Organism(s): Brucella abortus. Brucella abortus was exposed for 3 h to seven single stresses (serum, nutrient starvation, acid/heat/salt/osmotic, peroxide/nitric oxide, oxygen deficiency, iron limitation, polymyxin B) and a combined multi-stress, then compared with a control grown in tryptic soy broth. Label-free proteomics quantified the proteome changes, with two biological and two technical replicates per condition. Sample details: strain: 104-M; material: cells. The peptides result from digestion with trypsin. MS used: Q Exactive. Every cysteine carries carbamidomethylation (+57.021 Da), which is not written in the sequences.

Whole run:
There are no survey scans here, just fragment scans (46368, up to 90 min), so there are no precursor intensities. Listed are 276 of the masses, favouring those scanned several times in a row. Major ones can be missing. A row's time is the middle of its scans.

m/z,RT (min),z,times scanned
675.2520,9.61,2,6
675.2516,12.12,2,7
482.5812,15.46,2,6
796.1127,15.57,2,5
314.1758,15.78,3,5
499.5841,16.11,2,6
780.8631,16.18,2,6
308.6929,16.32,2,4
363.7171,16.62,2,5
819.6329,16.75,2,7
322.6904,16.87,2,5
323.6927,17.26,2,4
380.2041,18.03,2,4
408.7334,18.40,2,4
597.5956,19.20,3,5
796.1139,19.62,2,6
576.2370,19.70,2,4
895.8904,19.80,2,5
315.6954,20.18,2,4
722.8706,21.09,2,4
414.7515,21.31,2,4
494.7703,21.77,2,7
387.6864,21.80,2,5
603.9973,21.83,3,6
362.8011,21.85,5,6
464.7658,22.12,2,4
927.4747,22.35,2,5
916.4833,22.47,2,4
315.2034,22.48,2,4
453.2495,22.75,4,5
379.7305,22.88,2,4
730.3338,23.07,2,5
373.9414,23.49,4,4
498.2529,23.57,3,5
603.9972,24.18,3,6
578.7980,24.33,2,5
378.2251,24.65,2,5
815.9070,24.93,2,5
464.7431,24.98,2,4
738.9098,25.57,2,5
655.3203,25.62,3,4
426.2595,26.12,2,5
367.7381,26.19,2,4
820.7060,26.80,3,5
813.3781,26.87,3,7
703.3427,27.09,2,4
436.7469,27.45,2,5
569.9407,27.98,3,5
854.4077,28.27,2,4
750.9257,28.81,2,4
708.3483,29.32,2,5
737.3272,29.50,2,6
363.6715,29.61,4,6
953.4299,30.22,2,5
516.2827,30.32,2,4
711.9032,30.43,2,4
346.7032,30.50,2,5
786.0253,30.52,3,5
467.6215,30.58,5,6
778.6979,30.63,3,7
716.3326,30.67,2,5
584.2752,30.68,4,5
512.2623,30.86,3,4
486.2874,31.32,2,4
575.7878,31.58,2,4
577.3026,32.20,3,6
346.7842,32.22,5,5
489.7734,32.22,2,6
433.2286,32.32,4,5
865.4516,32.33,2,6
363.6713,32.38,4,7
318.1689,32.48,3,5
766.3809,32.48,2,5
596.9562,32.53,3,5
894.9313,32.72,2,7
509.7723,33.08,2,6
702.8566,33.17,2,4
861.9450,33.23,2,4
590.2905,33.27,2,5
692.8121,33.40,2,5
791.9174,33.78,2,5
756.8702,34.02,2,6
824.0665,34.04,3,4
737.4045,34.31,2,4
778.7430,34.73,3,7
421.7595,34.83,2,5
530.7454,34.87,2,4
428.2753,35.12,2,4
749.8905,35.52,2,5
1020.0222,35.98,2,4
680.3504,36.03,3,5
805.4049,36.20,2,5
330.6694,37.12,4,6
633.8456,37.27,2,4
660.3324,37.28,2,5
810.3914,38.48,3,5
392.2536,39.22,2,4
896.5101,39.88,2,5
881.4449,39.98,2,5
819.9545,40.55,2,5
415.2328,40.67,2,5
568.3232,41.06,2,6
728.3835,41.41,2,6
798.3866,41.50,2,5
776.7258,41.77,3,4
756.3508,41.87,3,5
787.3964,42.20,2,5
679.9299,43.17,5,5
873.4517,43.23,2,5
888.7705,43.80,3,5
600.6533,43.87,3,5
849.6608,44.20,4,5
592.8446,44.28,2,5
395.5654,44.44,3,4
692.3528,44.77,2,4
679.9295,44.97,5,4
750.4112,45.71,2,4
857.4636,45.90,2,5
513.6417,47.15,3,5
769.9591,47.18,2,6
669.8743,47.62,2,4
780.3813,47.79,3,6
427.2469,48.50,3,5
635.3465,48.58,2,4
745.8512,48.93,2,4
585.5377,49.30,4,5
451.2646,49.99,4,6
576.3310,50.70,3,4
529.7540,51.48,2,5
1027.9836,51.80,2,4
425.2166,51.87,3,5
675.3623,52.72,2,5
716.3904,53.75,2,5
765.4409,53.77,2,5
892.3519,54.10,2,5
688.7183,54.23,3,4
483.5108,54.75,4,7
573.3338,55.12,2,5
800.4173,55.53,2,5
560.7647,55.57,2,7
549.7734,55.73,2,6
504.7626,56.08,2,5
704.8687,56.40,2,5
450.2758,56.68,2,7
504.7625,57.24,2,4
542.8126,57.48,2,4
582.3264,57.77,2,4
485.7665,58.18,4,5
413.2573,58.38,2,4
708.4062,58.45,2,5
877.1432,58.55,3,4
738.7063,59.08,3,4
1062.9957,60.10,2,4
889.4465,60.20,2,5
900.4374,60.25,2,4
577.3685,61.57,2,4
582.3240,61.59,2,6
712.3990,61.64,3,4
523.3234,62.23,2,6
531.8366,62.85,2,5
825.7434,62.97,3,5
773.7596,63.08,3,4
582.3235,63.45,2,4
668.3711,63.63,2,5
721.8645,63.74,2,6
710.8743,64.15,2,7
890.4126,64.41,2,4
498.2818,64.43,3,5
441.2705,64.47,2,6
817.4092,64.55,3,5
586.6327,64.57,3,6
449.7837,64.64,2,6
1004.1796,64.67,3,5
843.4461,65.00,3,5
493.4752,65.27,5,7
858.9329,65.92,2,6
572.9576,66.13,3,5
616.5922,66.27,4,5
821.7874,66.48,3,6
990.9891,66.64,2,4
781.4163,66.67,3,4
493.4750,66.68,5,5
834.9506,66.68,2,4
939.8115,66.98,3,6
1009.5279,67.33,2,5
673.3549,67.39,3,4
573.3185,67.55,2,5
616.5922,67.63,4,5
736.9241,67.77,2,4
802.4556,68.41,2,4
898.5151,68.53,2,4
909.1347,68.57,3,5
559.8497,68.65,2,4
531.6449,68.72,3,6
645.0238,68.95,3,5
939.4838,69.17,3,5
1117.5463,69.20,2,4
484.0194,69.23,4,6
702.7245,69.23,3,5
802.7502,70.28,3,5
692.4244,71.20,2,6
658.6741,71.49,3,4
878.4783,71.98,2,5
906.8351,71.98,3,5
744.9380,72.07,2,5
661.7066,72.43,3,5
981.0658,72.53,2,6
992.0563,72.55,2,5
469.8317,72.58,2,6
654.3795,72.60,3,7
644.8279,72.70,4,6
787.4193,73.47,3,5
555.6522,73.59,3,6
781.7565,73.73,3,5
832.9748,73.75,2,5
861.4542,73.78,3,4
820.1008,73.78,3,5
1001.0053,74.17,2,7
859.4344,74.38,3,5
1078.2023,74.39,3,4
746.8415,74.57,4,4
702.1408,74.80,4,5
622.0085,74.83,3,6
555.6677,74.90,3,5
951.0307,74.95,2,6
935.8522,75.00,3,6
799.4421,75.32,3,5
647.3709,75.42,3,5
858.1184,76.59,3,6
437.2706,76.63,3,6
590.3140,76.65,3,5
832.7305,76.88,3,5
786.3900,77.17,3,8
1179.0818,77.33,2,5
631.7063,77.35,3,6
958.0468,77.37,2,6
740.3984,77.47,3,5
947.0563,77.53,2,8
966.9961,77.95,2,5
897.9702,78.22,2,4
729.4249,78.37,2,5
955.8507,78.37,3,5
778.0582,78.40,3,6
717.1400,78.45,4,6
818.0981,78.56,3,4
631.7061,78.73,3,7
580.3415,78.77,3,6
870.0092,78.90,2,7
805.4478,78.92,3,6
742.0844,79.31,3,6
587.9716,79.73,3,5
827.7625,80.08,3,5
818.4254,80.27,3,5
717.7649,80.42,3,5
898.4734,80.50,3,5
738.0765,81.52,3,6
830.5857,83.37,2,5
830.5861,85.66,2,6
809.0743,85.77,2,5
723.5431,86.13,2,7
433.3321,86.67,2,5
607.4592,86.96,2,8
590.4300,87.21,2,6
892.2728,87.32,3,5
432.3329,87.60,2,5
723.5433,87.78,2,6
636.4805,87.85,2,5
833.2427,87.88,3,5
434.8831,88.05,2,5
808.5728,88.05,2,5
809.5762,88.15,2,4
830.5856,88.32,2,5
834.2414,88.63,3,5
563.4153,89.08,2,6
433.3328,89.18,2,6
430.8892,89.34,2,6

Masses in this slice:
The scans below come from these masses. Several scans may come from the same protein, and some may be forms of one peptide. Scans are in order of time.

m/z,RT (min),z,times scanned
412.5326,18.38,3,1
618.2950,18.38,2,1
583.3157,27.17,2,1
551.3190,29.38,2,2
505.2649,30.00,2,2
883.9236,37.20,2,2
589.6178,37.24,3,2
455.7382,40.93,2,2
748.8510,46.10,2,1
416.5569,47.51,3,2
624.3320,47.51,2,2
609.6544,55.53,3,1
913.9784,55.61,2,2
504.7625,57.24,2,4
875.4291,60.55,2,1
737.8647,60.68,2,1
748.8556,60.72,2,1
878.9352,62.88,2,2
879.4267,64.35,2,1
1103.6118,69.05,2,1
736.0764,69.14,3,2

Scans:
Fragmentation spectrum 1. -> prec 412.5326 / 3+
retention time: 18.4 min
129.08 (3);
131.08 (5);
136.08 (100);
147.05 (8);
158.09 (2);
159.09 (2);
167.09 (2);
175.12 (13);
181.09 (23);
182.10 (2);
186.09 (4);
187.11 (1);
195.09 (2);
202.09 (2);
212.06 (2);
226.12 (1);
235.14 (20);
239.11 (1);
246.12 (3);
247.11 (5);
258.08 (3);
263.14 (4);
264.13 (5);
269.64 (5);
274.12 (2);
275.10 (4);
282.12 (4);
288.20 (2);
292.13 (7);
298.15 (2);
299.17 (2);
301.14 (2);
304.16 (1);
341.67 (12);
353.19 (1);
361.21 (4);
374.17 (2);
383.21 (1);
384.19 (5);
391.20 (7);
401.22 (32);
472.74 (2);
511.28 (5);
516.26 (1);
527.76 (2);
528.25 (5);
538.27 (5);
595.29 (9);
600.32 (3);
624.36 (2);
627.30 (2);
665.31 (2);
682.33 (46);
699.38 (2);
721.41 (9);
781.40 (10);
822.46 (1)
Likeliest peptide: YQYVSGHPER (confidence 99%)
What each peak is: y1 = 175.12, y2 = 304.16, y3 = 401.22, y4 = 538.27, y4++ = 269.64, y5 = 595.29, y5++ = 298.15, y6 = 682.33, y6++ = 341.67, y7 = 781.40, y7++ = 391.20, y8++ = 472.74, b2 = 292.13, y1-NH3 = 158.09, y3-H2O = 383.21, y3-NH3 = 384.19, y9-H2O++ = 527.76, y9-NH3++ = 528.25, b2-H2O = 274.12, b2-NH3 = 275.10, internal GH-CO = 167.09, internal VS = 187.11, internal GH = 195.09, internal YV-CO = 235.14, internal YV = 263.14, internal SGH = 282.12, imm. Y = 136.08

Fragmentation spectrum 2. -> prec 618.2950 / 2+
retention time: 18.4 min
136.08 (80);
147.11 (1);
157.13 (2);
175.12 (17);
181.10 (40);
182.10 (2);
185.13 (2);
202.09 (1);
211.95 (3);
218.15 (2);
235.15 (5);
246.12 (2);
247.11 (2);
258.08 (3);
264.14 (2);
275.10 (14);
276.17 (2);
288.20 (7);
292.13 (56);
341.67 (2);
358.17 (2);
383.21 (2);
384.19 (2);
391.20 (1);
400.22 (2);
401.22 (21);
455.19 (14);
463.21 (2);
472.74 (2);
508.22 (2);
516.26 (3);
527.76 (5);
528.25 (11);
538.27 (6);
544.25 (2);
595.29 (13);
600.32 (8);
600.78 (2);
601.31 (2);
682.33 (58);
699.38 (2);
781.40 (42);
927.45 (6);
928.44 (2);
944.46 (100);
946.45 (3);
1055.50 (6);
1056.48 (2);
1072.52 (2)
The same neutral mass as scan 1, in a different charge state and at about the same time. Shared peaks include scan 1's y3, y4, y5, y6, y6++, y7, y7++ and y8++.
Likeliest peptide: YQYVSGHPER (confidence 99%)
What each peak is: y1 = 175.12, y3 = 401.22, y4 = 538.27, y5 = 595.29, y6 = 682.33, y6++ = 341.67, y7 = 781.40, y7++ = 391.20, y8 = 944.46, y8++ = 472.74, y9 = 1072.52, b2 = 292.13, b3 = 455.19, y3-NH3 = 384.19, y9-NH3 = 1055.50, y9-H2O++ = 527.76, y9-NH3++ = 528.25, b2-NH3 = 275.10, a2 = 264.14, imm. Y = 136.08

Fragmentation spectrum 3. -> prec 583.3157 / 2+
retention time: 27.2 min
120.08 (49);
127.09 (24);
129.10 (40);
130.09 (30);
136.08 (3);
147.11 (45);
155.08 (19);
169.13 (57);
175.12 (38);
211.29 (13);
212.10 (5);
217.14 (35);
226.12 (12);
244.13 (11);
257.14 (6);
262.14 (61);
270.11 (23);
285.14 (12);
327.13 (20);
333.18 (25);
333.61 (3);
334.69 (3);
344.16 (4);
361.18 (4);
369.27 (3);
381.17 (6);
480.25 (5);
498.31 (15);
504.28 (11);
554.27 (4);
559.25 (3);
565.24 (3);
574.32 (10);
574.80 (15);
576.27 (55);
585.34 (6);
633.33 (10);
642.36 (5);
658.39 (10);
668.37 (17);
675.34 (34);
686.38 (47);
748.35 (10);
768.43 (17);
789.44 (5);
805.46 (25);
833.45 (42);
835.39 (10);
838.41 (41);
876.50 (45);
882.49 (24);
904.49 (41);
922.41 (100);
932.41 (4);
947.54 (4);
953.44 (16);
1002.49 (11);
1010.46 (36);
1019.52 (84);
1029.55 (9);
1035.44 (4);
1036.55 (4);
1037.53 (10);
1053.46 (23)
Likeliest peptide: RLVESTFADK (confidence 99%)
What each peak is: y1 = 147.11, y2 = 262.14, y3 = 333.18, y4 = 480.25, b3 = 369.27, b4 = 498.31, b5 = 585.34, b6 = 686.38, b7 = 833.45, b8 = 904.49, b9 = 1019.52, y1-H2O = 129.10, y1-NH3 = 130.09, y2-H2O = 244.13, b6-H2O = 668.37, b6-H2O++ = 334.69, b9-NH3 = 1002.49, a6 = 658.39, a7 = 805.46, a8 = 876.50, p-H2O++ = 574.32, p-NH3++ = 574.80, imm. F = 120.08
Further peaks fit a co-eluting peptide: GPGDYVSQADR/2 at m/z 582.77, with b2 = 155.08, y1 = 175.12, b3 = 212.10, b4 = 327.13, y3 = 361.18, y5 = 576.27, y6 = 675.34, y7 = 838.41, y8 = 953.44, y9 = 1010.46

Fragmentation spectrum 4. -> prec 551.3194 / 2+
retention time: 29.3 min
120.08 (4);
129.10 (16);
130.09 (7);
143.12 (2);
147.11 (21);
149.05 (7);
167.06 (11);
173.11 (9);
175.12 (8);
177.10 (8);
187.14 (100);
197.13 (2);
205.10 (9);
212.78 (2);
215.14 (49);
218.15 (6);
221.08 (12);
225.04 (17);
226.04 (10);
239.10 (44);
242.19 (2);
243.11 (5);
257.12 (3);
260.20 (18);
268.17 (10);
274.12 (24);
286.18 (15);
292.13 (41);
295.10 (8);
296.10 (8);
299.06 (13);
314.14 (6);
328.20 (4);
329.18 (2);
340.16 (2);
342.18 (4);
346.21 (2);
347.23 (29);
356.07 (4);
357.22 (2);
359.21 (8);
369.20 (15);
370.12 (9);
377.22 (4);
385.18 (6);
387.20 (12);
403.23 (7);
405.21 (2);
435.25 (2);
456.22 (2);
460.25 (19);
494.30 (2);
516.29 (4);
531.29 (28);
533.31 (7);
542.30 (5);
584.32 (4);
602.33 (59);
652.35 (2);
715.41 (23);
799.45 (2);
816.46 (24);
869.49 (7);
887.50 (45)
Likeliest peptide: TLATIAAGGQAK (confidence 99%)
What each peak is: y1 = 147.11, y2 = 218.15, y3 = 346.21, y4 = 403.23, y5 = 460.25, y6 = 531.29, y7 = 602.33, y8 = 715.41, y9 = 816.46, y10 = 887.50, b2 = 215.14, b3 = 286.18, y1-H2O = 129.10, y1-NH3 = 130.09, y3-H2O = 328.20, y3-NH3 = 329.18, y10-H2O = 869.49, y10-H2O++ = 435.25, b2-H2O = 197.13, b3-H2O = 268.17, a2 = 187.14, internal GGQ = 243.11, internal GQA = 257.12, internal ATIA = 357.22

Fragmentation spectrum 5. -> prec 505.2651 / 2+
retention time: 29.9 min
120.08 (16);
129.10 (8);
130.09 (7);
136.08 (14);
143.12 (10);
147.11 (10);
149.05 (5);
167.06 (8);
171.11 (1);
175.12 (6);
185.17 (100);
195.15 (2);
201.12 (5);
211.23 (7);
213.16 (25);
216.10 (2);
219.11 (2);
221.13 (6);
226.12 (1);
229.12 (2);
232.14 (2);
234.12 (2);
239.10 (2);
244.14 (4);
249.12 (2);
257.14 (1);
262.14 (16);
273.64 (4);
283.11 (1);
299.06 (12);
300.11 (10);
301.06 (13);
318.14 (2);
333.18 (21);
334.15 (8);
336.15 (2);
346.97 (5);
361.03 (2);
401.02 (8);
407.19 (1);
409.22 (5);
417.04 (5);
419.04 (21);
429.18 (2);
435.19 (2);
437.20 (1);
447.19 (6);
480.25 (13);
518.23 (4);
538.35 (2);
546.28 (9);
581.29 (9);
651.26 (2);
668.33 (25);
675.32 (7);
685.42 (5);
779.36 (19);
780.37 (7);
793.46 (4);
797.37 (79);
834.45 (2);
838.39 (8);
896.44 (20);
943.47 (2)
Against scan 3, this peptide measures about 156.10 Da lighter. Shared peaks include that scan's y1, y2, y3 and y4. Shifted by that mass: that scan's b3 to 213.16 (b2 here).
Likeliest peptide: LVESTFADK (confidence 99%)
What each peak is: y1 = 147.11, y2 = 262.14, y3 = 333.18, y4 = 480.25, y5 = 581.29, y6 = 668.33, y7 = 797.37, y8 = 896.44, b2 = 213.16, y1-H2O = 129.10, y1-NH3 = 130.09, y7-H2O = 779.36, b2-H2O = 195.15, a2 = 185.17, internal VE-CO = 201.12, internal FA = 219.11, internal TF-CO = 221.13, internal VE = 229.12, internal TF = 249.12, internal STF = 336.15, internal STFA = 407.19, internal TFAD = 435.19, imm. F = 120.08
Further peaks fit a co-eluting peptide: GLYEHFSR/2 at m/z 504.75, with b2 = 171.11, y1 = 175.12, y3 = 409.22, y4 = 546.28, y5 = 675.32, y6 = 838.39

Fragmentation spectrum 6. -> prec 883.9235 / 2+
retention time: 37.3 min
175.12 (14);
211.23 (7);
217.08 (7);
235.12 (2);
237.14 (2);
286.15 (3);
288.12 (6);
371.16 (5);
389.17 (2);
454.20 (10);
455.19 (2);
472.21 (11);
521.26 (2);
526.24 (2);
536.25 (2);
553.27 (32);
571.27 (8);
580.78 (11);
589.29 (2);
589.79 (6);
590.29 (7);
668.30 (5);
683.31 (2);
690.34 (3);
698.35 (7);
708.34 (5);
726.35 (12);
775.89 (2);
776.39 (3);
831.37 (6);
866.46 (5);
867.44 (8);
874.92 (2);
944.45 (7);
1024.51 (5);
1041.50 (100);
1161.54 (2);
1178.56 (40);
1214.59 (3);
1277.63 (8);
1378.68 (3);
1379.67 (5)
Likeliest peptide: TDATTVHPLYDTYNR (confidence 99%)
What each peak is: y1 = 175.12, y4 = 553.27, y5 = 668.30, y6 = 831.37, y7 = 944.45, y8 = 1041.50, y8++ = 521.26, y9 = 1178.56, y9++ = 589.79, y10 = 1277.63, y11 = 1378.68, y13++ = 775.89, b2 = 217.08, b3 = 288.12, b4 = 389.17, b6 = 589.29, b7 = 726.35, b11 = 1214.59, y4-NH3 = 536.25, y9-NH3 = 1161.54, y9-H2O++ = 580.78, b4-H2O = 371.16, b5-H2O = 472.21, b6-H2O = 571.27, b7-H2O = 708.34, a7 = 698.35, p-H2O++ = 874.92, internal HP = 235.12, internal VH = 237.14, y9++ 13C = 590.29, y13++ 13C = 776.39

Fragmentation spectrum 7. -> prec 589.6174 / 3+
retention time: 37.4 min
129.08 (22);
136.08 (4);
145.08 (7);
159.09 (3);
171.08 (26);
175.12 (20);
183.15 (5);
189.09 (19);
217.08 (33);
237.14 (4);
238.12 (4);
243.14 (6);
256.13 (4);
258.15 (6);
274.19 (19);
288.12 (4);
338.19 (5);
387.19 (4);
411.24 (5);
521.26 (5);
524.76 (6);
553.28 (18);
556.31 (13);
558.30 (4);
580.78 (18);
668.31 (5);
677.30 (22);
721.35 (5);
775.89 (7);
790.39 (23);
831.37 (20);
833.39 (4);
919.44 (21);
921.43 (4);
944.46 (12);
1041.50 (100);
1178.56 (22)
Same neutral mass as scan 6, at another charge and at about the same time. Recurring here: scan 6's y4, y5, y6, y7, y8, y8++, y9 and y13++.
Likeliest peptide: TDATTVHPLYDTYNR (confidence 99%)
What each peak is: y1 = 175.12, y4 = 553.28, y5 = 668.31, y6 = 831.37, y7 = 944.46, y8 = 1041.50, y8++ = 521.26, y9 = 1178.56, y13++ = 775.89, y14++ = 833.39, b2 = 217.08, b3 = 288.12, y9-H2O++ = 580.78, a2 = 189.09, internal VH = 237.14, internal TVH = 338.19, imm. Y = 136.08
Further peaks fit a co-eluting peptide: SGIEICQDVR/2 at m/z 588.79, with b3 = 258.15, y2 = 274.19, b4 = 387.19, y5 = 677.30, y6 = 790.39

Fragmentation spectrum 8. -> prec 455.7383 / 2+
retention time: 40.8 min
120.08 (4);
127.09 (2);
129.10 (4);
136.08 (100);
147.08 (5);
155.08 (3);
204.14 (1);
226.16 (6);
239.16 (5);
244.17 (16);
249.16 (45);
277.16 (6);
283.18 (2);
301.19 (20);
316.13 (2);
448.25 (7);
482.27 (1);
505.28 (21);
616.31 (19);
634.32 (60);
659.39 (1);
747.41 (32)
Likeliest peptide: YLEGFGPK (confidence 99%)
What each peak is: y2 = 244.17, y3 = 301.19, y4 = 448.25, y5 = 505.28, y6 = 634.32, y7 = 747.41, b2 = 277.16, y1-H2O = 129.10, y2-H2O = 226.16, y3-H2O = 283.18, y6-H2O = 616.31, a2 = 249.16, internal GP-CO = 127.09, internal GP = 155.08, imm. F = 120.08, imm. Y = 136.08

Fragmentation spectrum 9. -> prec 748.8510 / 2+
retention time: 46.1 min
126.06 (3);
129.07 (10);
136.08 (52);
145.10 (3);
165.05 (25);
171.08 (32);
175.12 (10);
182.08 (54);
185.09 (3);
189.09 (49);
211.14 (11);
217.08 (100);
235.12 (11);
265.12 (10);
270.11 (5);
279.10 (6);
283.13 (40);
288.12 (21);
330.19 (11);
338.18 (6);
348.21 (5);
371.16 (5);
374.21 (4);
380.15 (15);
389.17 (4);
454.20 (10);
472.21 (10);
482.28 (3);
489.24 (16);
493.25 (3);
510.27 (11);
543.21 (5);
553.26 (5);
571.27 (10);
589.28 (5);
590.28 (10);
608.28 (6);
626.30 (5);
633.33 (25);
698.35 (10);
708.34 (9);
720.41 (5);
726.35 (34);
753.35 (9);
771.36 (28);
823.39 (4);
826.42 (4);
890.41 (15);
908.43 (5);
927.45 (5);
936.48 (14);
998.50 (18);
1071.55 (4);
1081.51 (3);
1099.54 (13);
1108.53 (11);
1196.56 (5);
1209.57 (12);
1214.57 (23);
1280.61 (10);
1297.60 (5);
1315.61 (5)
Compared with scan 7, the neutral mass is about 270.14 Da lighter. Recurring here: that scan's b2 and b3. Shifted by that mass: that scan's y4 to 283.13 (y2 here), y8 to 771.36 (y6 here), y9 to 908.43 (y7 here).
Likeliest peptide: TDATTVHPLYDTY (confidence 99%)
What each peak is: y1 = 182.08, y2 = 283.13, y6 = 771.36, y7 = 908.43, y9 = 1108.53, y10 = 1209.57, y11 = 1280.61, b2 = 217.08, b3 = 288.12, b4 = 389.17, b6 = 589.28, b7 = 726.35, b8 = 823.39, b9 = 936.48, b10 = 1099.54, b11 = 1214.57, b12 = 1315.61, y2-H2O = 265.12, y3-H2O = 380.15, y4-H2O = 543.21, y6-H2O = 753.35, y7-H2O = 890.41, b3-H2O = 270.11, b4-H2O = 371.16, b5-H2O = 472.21, b6-H2O = 571.27, b7-H2O = 708.34, b10-H2O = 1081.51, b11-H2O = 1196.56, b12-H2O = 1297.60, a2 = 189.09, a7 = 698.35, a10 = 1071.55, internal PL = 211.14, internal HP = 235.12, internal YD = 279.10, internal TVH = 338.18, internal HPL = 348.21, internal PLY = 374.21, internal PLYD = 489.24, internal PLYDT = 590.28, imm. Y = 136.08

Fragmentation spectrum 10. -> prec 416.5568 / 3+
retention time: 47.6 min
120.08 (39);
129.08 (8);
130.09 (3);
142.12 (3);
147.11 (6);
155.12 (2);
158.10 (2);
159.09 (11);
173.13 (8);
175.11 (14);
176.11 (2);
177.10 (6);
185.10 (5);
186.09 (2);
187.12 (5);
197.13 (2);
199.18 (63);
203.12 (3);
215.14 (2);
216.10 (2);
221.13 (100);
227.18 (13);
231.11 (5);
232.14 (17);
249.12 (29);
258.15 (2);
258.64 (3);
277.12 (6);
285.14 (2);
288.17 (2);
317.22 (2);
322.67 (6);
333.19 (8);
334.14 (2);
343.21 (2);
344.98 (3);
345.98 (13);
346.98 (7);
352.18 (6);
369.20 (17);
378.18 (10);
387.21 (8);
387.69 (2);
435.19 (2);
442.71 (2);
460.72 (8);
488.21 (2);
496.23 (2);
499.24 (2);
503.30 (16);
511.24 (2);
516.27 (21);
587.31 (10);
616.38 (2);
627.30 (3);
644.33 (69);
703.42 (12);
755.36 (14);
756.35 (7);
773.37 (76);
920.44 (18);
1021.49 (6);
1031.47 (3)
Likeliest peptide: IITFEGAFHGR (confidence 99%)
What each peak is: y2 = 232.14, y3 = 369.20, y3++ = 185.10, y4 = 516.27, y4++ = 258.64, y5 = 587.31, y6 = 644.33, y6++ = 322.67, y7 = 773.37, y8 = 920.44, y8++ = 460.72, y9 = 1021.49, y9++ = 511.24, b2 = 227.18, y1-NH3 = 158.10, y3-NH3 = 352.18, y6-NH3 = 627.30, y7-H2O = 755.36, y7-H2O++ = 378.18, a2 = 199.18, internal IT-H2O = 197.13, internal IT = 215.14, internal TF-CO = 221.13, internal TF-H2O = 231.11, internal TF = 249.12, internal FE = 277.12, internal FH = 285.14, internal FEG = 334.14, imm. F = 120.08

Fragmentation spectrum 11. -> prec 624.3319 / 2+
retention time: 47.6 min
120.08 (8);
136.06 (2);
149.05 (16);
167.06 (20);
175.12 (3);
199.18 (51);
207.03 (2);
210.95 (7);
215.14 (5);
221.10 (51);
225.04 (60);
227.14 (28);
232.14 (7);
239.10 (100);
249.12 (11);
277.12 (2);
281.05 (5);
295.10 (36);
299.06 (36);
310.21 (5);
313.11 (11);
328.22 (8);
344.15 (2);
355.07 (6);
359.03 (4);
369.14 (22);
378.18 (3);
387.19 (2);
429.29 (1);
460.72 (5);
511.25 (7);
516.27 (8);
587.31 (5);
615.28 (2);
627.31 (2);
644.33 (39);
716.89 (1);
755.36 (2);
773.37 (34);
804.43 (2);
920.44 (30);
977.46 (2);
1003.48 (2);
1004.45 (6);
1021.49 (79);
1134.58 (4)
Same neutral mass as scan 10, at another charge and at about the same time. Shared peaks include that scan's y4, y5, y6, y7, y8, y8++, y9 and y9++.
Likeliest peptide: IITFEGAFHGR (confidence 99%)
What each peak is: y1 = 175.12, y2 = 232.14, y4 = 516.27, y5 = 587.31, y6 = 644.33, y7 = 773.37, y7++ = 387.19, y8 = 920.44, y8++ = 460.72, y9 = 1021.49, y9++ = 511.25, y10 = 1134.58, b3 = 328.22, y6-NH3 = 627.31, y7-H2O = 755.36, y9-H2O = 1003.48, y9-NH3 = 1004.45, b3-H2O = 310.21, a2 = 199.18, internal IT = 215.14, internal TF = 249.12, internal FE = 277.12, imm. F = 120.08

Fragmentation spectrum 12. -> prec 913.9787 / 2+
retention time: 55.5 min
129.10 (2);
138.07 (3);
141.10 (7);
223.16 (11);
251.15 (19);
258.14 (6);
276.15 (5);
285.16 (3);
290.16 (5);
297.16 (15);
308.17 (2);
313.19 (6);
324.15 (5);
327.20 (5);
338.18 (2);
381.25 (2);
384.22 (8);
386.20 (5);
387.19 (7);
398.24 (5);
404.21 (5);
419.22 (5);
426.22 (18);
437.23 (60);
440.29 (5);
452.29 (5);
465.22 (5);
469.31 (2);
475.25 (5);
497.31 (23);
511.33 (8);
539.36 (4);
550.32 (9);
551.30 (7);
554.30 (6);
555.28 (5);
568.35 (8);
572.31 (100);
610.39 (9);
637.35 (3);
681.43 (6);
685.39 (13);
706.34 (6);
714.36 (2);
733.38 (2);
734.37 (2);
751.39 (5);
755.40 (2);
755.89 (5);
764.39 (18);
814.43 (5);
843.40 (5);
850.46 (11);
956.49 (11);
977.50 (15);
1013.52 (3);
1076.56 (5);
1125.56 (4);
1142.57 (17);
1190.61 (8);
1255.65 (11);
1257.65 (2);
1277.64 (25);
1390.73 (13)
Likeliest peptide: LWHLSNVYEIPAQEK (confidence 99%)
What each peak is: y2 = 276.15, y3 = 404.21, y4 = 475.25, y5 = 572.31, y6 = 685.39, y7 = 814.43, y8 = 977.50, y9 = 1076.56, y10 = 1190.61, y11 = 1277.64, y12 = 1390.73, y13++ = 764.39, b3 = 437.23, b4 = 550.32, b5 = 637.35, b6 = 751.39, b7 = 850.46, b8 = 1013.52, b9 = 1142.57, b10 = 1255.65, y1-H2O = 129.10, y3-H2O = 386.20, y3-NH3 = 387.19, y5-H2O = 554.30, y5-NH3 = 555.28, y13-H2O++ = 755.40, y13-NH3++ = 755.89, b3-H2O = 419.22, b6-H2O = 733.38, b6-NH3 = 734.37, internal HL-CO = 223.16, internal HL = 251.15, internal PAQ = 297.16, internal WH = 324.15, internal HLS = 338.18

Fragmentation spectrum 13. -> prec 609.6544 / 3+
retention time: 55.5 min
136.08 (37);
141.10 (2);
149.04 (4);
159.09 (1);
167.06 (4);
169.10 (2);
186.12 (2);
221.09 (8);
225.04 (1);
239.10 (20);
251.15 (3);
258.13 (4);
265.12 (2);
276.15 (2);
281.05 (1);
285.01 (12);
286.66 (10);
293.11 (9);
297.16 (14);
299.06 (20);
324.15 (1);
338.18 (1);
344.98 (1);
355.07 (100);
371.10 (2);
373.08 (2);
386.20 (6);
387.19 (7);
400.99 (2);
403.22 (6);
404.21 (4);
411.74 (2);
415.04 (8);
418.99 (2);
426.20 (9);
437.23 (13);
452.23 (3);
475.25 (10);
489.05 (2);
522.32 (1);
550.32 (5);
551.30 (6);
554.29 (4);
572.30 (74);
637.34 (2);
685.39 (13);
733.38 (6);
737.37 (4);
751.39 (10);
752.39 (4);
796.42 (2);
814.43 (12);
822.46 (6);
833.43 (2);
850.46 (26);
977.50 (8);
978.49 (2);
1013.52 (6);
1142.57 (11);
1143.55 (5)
Same neutral mass as scan 12, at another charge and at about the same time. The peaks in common include scan 12's b9, y2, y3, y4, y5, y6, y7 and y8.
Likeliest peptide: LWHLSNVYEIPAQEK (confidence 99%)
What each peak is: y2 = 276.15, y3 = 404.21, y4 = 475.25, y5 = 572.30, y5++ = 286.66, y6 = 685.39, y7 = 814.43, y8 = 977.50, b3 = 437.23, b4 = 550.32, b5 = 637.34, b6 = 751.39, b7 = 850.46, b8 = 1013.52, b9 = 1142.57, y3-H2O = 386.20, y3-NH3 = 387.19, y5-H2O = 554.29, y7-H2O = 796.42, b6-H2O = 733.38, b7-NH3 = 833.43, a4 = 522.32, a7 = 822.46, internal PA-CO = 141.10, internal PA = 169.10, internal HL = 251.15, internal YE-CO = 265.12, internal YE = 293.11, internal PAQ = 297.16, internal WH = 324.15, internal HLS = 338.18, internal PAQE = 426.20, internal HLSN = 452.23, imm. Y = 136.08, imm. W = 159.09

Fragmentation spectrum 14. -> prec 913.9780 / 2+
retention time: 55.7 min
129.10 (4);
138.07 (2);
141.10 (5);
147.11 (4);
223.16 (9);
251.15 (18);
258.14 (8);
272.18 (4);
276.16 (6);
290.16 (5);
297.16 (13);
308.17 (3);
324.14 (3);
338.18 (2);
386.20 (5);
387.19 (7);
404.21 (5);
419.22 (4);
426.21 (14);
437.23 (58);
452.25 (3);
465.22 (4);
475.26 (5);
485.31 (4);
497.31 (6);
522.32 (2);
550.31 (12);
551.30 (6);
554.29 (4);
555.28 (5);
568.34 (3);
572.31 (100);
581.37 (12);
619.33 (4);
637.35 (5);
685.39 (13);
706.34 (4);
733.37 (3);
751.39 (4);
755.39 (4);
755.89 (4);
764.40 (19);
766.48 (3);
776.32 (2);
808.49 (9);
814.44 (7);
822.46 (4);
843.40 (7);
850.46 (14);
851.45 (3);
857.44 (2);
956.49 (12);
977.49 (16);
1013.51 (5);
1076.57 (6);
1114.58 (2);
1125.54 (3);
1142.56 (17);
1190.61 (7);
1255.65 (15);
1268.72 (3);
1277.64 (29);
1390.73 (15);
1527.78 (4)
Same neutral mass as scan 13, at another charge and at about the same time. The peaks in common include scan 13's b9, y2, y3, y4, y5, y6, y7 and y8.
Likeliest peptide: LWHLSNVYEIPAQEK (confidence 99%)
What each peak is: y1 = 147.11, y2 = 276.16, y3 = 404.21, y4 = 475.26, y5 = 572.31, y6 = 685.39, y7 = 814.44, y8 = 977.49, y9 = 1076.57, y10 = 1190.61, y11 = 1277.64, y12 = 1390.73, y13 = 1527.78, y13++ = 764.40, y14++ = 857.44, b3 = 437.23, b4 = 550.31, b5 = 637.35, b6 = 751.39, b7 = 850.46, b8 = 1013.51, b9 = 1142.56, b10 = 1255.65, y1-H2O = 129.10, y3-H2O = 386.20, y3-NH3 = 387.19, y5-H2O = 554.29, y5-NH3 = 555.28, y13-H2O++ = 755.39, y13-NH3++ = 755.89, b3-H2O = 419.22, b5-H2O = 619.33, b9-NH3 = 1125.54, a2 = 272.18, a4 = 522.32, a9 = 1114.58, internal HL-CO = 223.16, internal HL = 251.15, internal PAQ = 297.16, internal WH = 324.14, internal HLS = 338.18

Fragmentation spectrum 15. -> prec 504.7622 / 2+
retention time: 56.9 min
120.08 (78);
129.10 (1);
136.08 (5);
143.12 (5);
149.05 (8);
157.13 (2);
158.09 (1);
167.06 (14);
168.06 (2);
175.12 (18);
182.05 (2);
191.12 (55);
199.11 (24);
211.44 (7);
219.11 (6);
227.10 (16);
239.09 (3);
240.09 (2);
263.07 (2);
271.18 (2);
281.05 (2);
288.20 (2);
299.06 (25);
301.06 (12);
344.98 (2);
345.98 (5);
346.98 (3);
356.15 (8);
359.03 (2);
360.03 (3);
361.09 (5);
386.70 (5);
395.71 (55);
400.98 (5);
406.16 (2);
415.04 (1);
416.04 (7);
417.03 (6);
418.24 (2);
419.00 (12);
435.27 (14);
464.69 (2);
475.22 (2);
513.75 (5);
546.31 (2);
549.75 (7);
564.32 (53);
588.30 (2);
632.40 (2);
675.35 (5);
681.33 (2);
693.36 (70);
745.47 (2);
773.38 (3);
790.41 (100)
Likeliest peptide: AFPEEFLR (confidence 99%)
What each peak is: y1 = 175.12, y2 = 288.20, y3 = 435.27, y4 = 564.32, y5 = 693.36, y6 = 790.41, y6++ = 395.71, b2 = 219.11, y1-NH3 = 158.09, y2-NH3 = 271.18, y3-NH3 = 418.24, y4-H2O = 546.31, y5-H2O = 675.35, y6-NH3 = 773.38, y6-H2O++ = 386.70, a2 = 191.12, internal PE-CO = 199.11, internal PE = 227.10, internal PEE = 356.15, internal EEF = 406.16, imm. F = 120.08

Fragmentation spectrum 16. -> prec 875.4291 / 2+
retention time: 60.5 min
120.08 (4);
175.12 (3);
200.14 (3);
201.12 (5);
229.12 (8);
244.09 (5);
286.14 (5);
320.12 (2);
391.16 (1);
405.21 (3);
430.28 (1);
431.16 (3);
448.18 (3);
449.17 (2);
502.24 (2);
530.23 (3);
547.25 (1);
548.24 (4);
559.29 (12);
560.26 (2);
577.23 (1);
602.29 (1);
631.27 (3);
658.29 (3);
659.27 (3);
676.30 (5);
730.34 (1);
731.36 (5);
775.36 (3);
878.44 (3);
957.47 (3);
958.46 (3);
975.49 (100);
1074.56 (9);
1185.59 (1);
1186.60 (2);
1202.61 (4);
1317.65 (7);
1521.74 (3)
Likeliest peptide: VEGFDQVPFGDEAALR (confidence 99%)
What each peak is: y1 = 175.12, y4 = 430.28, y7 = 731.36, y8 = 878.44, y9 = 975.49, y10 = 1074.56, y11 = 1202.61, y12 = 1317.65, y14 = 1521.74, b2 = 229.12, b3 = 286.14, b5 = 548.24, b6 = 676.30, b7 = 775.36, y9-H2O = 957.47, y9-NH3 = 958.46, y11-NH3 = 1185.59, b5-H2O = 530.23, b6-H2O = 658.29, b6-NH3 = 659.27, a2 = 201.12, internal DQ = 244.09, internal GFD = 320.12, internal FDQ = 391.16, internal GFDQ = 448.18, imm. F = 120.08, y11-NH3 13C = 1186.60

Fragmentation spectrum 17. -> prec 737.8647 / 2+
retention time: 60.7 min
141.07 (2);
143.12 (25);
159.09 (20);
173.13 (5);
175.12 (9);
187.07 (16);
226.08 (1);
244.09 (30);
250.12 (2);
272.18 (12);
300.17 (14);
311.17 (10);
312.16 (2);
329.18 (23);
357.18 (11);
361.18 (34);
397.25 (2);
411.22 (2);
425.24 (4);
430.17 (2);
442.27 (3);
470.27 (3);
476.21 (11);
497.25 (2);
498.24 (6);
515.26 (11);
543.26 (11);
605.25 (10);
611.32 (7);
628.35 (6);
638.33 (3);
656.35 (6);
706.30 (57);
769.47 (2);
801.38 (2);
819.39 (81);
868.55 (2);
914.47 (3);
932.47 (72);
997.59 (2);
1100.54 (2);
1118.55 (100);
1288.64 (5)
Likeliest peptide: GEGIWLITEDGER (confidence 99%)
What each peak is: y1 = 175.12, y3 = 361.18, y4 = 476.21, y5 = 605.25, y6 = 706.30, y7 = 819.39, y8 = 932.47, y9 = 1118.55, y11 = 1288.64, b2 = 187.07, b3 = 244.09, b5 = 543.26, b6 = 656.35, y7-H2O = 801.38, y9-H2O = 1100.54, b3-H2O = 226.08, b6-H2O = 638.33, a5 = 515.26, a6 = 628.35, internal IW-CO = 272.18, internal IW = 300.17

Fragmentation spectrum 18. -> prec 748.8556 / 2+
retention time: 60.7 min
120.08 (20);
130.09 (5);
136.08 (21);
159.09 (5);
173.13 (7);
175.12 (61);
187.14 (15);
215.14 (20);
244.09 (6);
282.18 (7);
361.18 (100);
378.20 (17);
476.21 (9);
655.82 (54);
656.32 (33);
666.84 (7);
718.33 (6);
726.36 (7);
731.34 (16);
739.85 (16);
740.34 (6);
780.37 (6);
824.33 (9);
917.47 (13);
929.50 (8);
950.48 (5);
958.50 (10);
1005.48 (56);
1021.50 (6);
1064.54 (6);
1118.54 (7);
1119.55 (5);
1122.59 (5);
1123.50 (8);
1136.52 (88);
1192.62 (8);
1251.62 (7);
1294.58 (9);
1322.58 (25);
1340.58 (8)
Likeliest peptide: none found

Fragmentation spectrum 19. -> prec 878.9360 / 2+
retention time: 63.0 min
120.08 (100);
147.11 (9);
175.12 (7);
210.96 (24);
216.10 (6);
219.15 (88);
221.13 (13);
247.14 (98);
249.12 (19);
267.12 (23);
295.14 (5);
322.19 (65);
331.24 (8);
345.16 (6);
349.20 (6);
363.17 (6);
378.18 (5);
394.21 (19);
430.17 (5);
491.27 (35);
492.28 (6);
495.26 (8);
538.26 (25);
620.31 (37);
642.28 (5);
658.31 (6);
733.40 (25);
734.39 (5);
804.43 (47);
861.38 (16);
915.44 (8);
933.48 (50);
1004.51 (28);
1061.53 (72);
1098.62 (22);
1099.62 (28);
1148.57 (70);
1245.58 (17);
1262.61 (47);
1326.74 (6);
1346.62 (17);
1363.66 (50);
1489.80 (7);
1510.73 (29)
Likeliest peptide: VFFTNSGAEALECAIK (confidence 99%)
What each peak is: y1 = 147.11, y3 = 331.24, y4 = 491.27, y5 = 620.31, y6 = 733.40, y7 = 804.43, y8 = 933.48, y9 = 1004.51, y10 = 1061.53, y11 = 1148.57, y12 = 1262.61, y13 = 1363.66, y14 = 1510.73, b2 = 247.14, b3 = 394.21, b4 = 495.26, y12-NH3 = 1245.58, y13-NH3 = 1346.62, a2 = 219.15, internal TN = 216.10, internal FT-CO = 221.13, internal FT = 249.12, internal FF = 295.14, internal CAI = 345.16, internal FTN = 363.17, imm. F = 120.08

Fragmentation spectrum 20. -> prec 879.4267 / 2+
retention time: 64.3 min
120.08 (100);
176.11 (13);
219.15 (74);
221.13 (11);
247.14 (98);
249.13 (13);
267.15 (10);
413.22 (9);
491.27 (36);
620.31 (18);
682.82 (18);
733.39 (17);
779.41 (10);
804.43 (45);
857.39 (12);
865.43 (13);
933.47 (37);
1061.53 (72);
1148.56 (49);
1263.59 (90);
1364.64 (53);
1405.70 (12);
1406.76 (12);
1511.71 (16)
Against scan 19, this peptide measures about 0.98 Da heavier. The peaks in common include that scan's b2, y4, y5, y6, y7, y8, y10 and y11. Shifted by that mass: scan 19's y12 to 1263.59, y13 to 1364.64, y14 to 1511.71.
Likeliest peptide: VFFTN[+0.9840]SGAEALECAIK (confidence 99%)
What each peak is: y4 = 491.27, y5 = 620.31, y6 = 733.39, y7 = 804.43, y8 = 933.47, y10 = 1061.53, y11 = 1148.56, y12 = 1263.59, y13 = 1364.64, y13++ = 682.82, y14 = 1511.71, b2 = 247.14, a2 = 219.15, internal FT-CO = 221.13, internal FT = 249.13, imm. F = 120.08

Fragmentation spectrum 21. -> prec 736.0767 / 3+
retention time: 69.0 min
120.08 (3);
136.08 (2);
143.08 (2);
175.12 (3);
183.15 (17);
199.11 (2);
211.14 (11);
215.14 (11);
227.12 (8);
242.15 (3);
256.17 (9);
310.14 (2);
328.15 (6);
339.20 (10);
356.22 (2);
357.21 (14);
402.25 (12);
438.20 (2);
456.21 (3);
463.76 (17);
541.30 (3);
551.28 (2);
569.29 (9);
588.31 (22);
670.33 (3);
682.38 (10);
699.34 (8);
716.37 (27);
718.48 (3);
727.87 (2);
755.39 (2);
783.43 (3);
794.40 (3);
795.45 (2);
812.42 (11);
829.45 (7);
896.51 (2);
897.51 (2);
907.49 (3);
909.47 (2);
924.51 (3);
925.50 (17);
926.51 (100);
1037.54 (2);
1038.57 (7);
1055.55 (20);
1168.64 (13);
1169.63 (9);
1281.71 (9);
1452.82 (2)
Likeliest peptide: AAITPETAGILLEPIQGEGGLR (confidence 99%)
What each peak is: y1 = 175.12, y4 = 402.25, y6 = 588.31, y7 = 716.37, y8 = 829.45, y9 = 926.51, y9++ = 463.76, y10 = 1055.55, y11 = 1168.64, y12 = 1281.71, b2 = 143.08, b3 = 256.17, b4 = 357.21, b8 = 755.39, b9 = 812.42, b10 = 925.50, y7-NH3 = 699.34, y9-NH3 = 909.47, y10-H2O = 1037.54, b4-H2O = 339.20, b9-H2O = 794.40, b10-H2O = 907.49, a10 = 897.51, internal PI-CO = 183.15, internal TP = 199.11, internal PI = 211.14, internal IT = 215.14, internal IQ = 242.15, internal TPE-H2O = 310.14, internal TPE = 328.15, internal LLE = 356.22, internal PETAG = 456.21, internal PETAGI = 569.29

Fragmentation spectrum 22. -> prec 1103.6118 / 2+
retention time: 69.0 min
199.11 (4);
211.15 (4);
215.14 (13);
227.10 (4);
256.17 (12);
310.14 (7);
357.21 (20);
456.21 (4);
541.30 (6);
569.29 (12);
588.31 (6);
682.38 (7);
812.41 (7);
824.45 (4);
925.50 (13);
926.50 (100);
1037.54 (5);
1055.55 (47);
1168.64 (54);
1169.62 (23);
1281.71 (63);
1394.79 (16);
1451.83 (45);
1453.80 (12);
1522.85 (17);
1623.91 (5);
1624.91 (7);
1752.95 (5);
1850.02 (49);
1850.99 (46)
The same neutral mass as scan 21, at another charge and at about the same time. Shared peaks include that scan's b4, b9, b10, y6, y9, y10, y11 and y12.
Likeliest peptide: AAITPETAGILLEPIQGEGGLR (confidence 99%)
What each peak is: y6 = 588.31, y9 = 926.50, y10 = 1055.55, y11 = 1168.64, y12 = 1281.71, y13 = 1394.79, y14 = 1451.83, y15 = 1522.85, y16 = 1623.91, y17 = 1752.95, y18 = 1850.02, b3 = 256.17, b4 = 357.21, b9 = 812.41, b10 = 925.50, y10-H2O = 1037.54, internal TP = 199.11, internal PI = 211.15, internal IT = 215.14, internal PE = 227.10, internal PETAG = 456.21, internal PETAGI = 569.29, y16 13C = 1624.91

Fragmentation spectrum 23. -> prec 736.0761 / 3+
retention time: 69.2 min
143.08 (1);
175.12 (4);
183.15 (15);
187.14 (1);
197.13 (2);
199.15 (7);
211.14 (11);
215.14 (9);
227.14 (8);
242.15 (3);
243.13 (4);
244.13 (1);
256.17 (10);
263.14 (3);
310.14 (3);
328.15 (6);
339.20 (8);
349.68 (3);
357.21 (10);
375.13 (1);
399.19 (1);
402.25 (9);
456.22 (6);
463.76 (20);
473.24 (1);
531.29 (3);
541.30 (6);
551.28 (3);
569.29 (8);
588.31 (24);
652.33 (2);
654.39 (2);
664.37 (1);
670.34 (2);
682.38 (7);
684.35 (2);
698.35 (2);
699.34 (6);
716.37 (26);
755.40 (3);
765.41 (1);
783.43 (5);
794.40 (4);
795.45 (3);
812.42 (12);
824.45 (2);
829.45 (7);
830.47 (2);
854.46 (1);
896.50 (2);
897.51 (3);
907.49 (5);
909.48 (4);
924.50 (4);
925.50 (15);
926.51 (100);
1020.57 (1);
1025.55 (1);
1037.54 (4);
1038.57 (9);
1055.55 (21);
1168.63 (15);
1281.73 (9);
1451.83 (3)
Same precursor as scan 21 and at about the same time. Shared peaks include that scan's y4, y6, y7, y8, y9, y9++, y10 and y11.
Likeliest peptide: AAITPETAGILLEPIQGEGGLR (confidence 99%)
What each peak is: y1 = 175.12, y4 = 402.25, y5 = 531.29, y6 = 588.31, y7 = 716.37, y8 = 829.45, y9 = 926.51, y9++ = 463.76, y10 = 1055.55, y11 = 1168.63, y14 = 1451.83, b2 = 143.08, b3 = 256.17, b4 = 357.21, b7 = 684.35, b9 = 812.42, b10 = 925.50, y7-H2O = 698.35, y7-NH3 = 699.34, y7-H2O++ = 349.68, y9-NH3 = 909.48, y10-H2O = 1037.54, b4-H2O = 339.20, b9-H2O = 794.40, b10-H2O = 907.49, b11-H2O = 1020.57, a10 = 897.51, internal PI-CO = 183.15, internal IT-CO = 187.14, internal IT-H2O = 197.13, internal PI = 211.14, internal IT = 215.14, internal IQ = 242.15, internal LE = 243.13, internal TPE-H2O = 310.14, internal TPE = 328.15, internal PETA = 399.19, internal PETAGI = 569.29

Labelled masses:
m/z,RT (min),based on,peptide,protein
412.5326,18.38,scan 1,YQYVSGHPER,argD
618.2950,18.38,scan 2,YQYVSGHPER,argD
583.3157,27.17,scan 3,RLVESTFADK,argD
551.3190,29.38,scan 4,TLATIAAGGQAK,argD
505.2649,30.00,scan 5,LVESTFADK,argD
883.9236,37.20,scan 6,TDATTVHPLYDTYNR,argD
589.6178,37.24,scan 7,TDATTVHPLYDTYNR,argD
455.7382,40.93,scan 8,YLEGFGPK,argD
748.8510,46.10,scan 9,TDATTVHPLYDTY,argD
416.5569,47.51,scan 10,IITFEGAFHGR,argD
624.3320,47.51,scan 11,IITFEGAFHGR,argD
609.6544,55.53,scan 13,LWHLSNVYEIPAQEK,argD
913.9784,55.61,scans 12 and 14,LWHLSNVYEIPAQEK,argD
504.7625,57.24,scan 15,AFPEEFLR,argD
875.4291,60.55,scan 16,VEGFDQVPFGDEAALR,argD
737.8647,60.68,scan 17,GEGIWLITEDGER,argD
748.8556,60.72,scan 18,not assigned,-
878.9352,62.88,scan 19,VFFTNSGAEALECAIK,argD
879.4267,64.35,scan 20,VFFTN[+0.9840]SGAEALECAIK,argD
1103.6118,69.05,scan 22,AAITPETAGILLEPIQGEGGLR,argD
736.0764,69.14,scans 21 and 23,AAITPETAGILLEPIQGEGGLR,argD

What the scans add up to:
- Scans 1, 2, 3, 4, 5, 6, 7, 8, 9, 10, 11, 12, 13, 14, 15, 16, 17, 19, 20, 21, 22 and 23: 14 peptides of Acetylornithine aminotransferase (argD, Q57F57). These scans cover residues 2-16, 24-36, 67-81, 85-110, 115-124 and 127-203 of its 403 residues.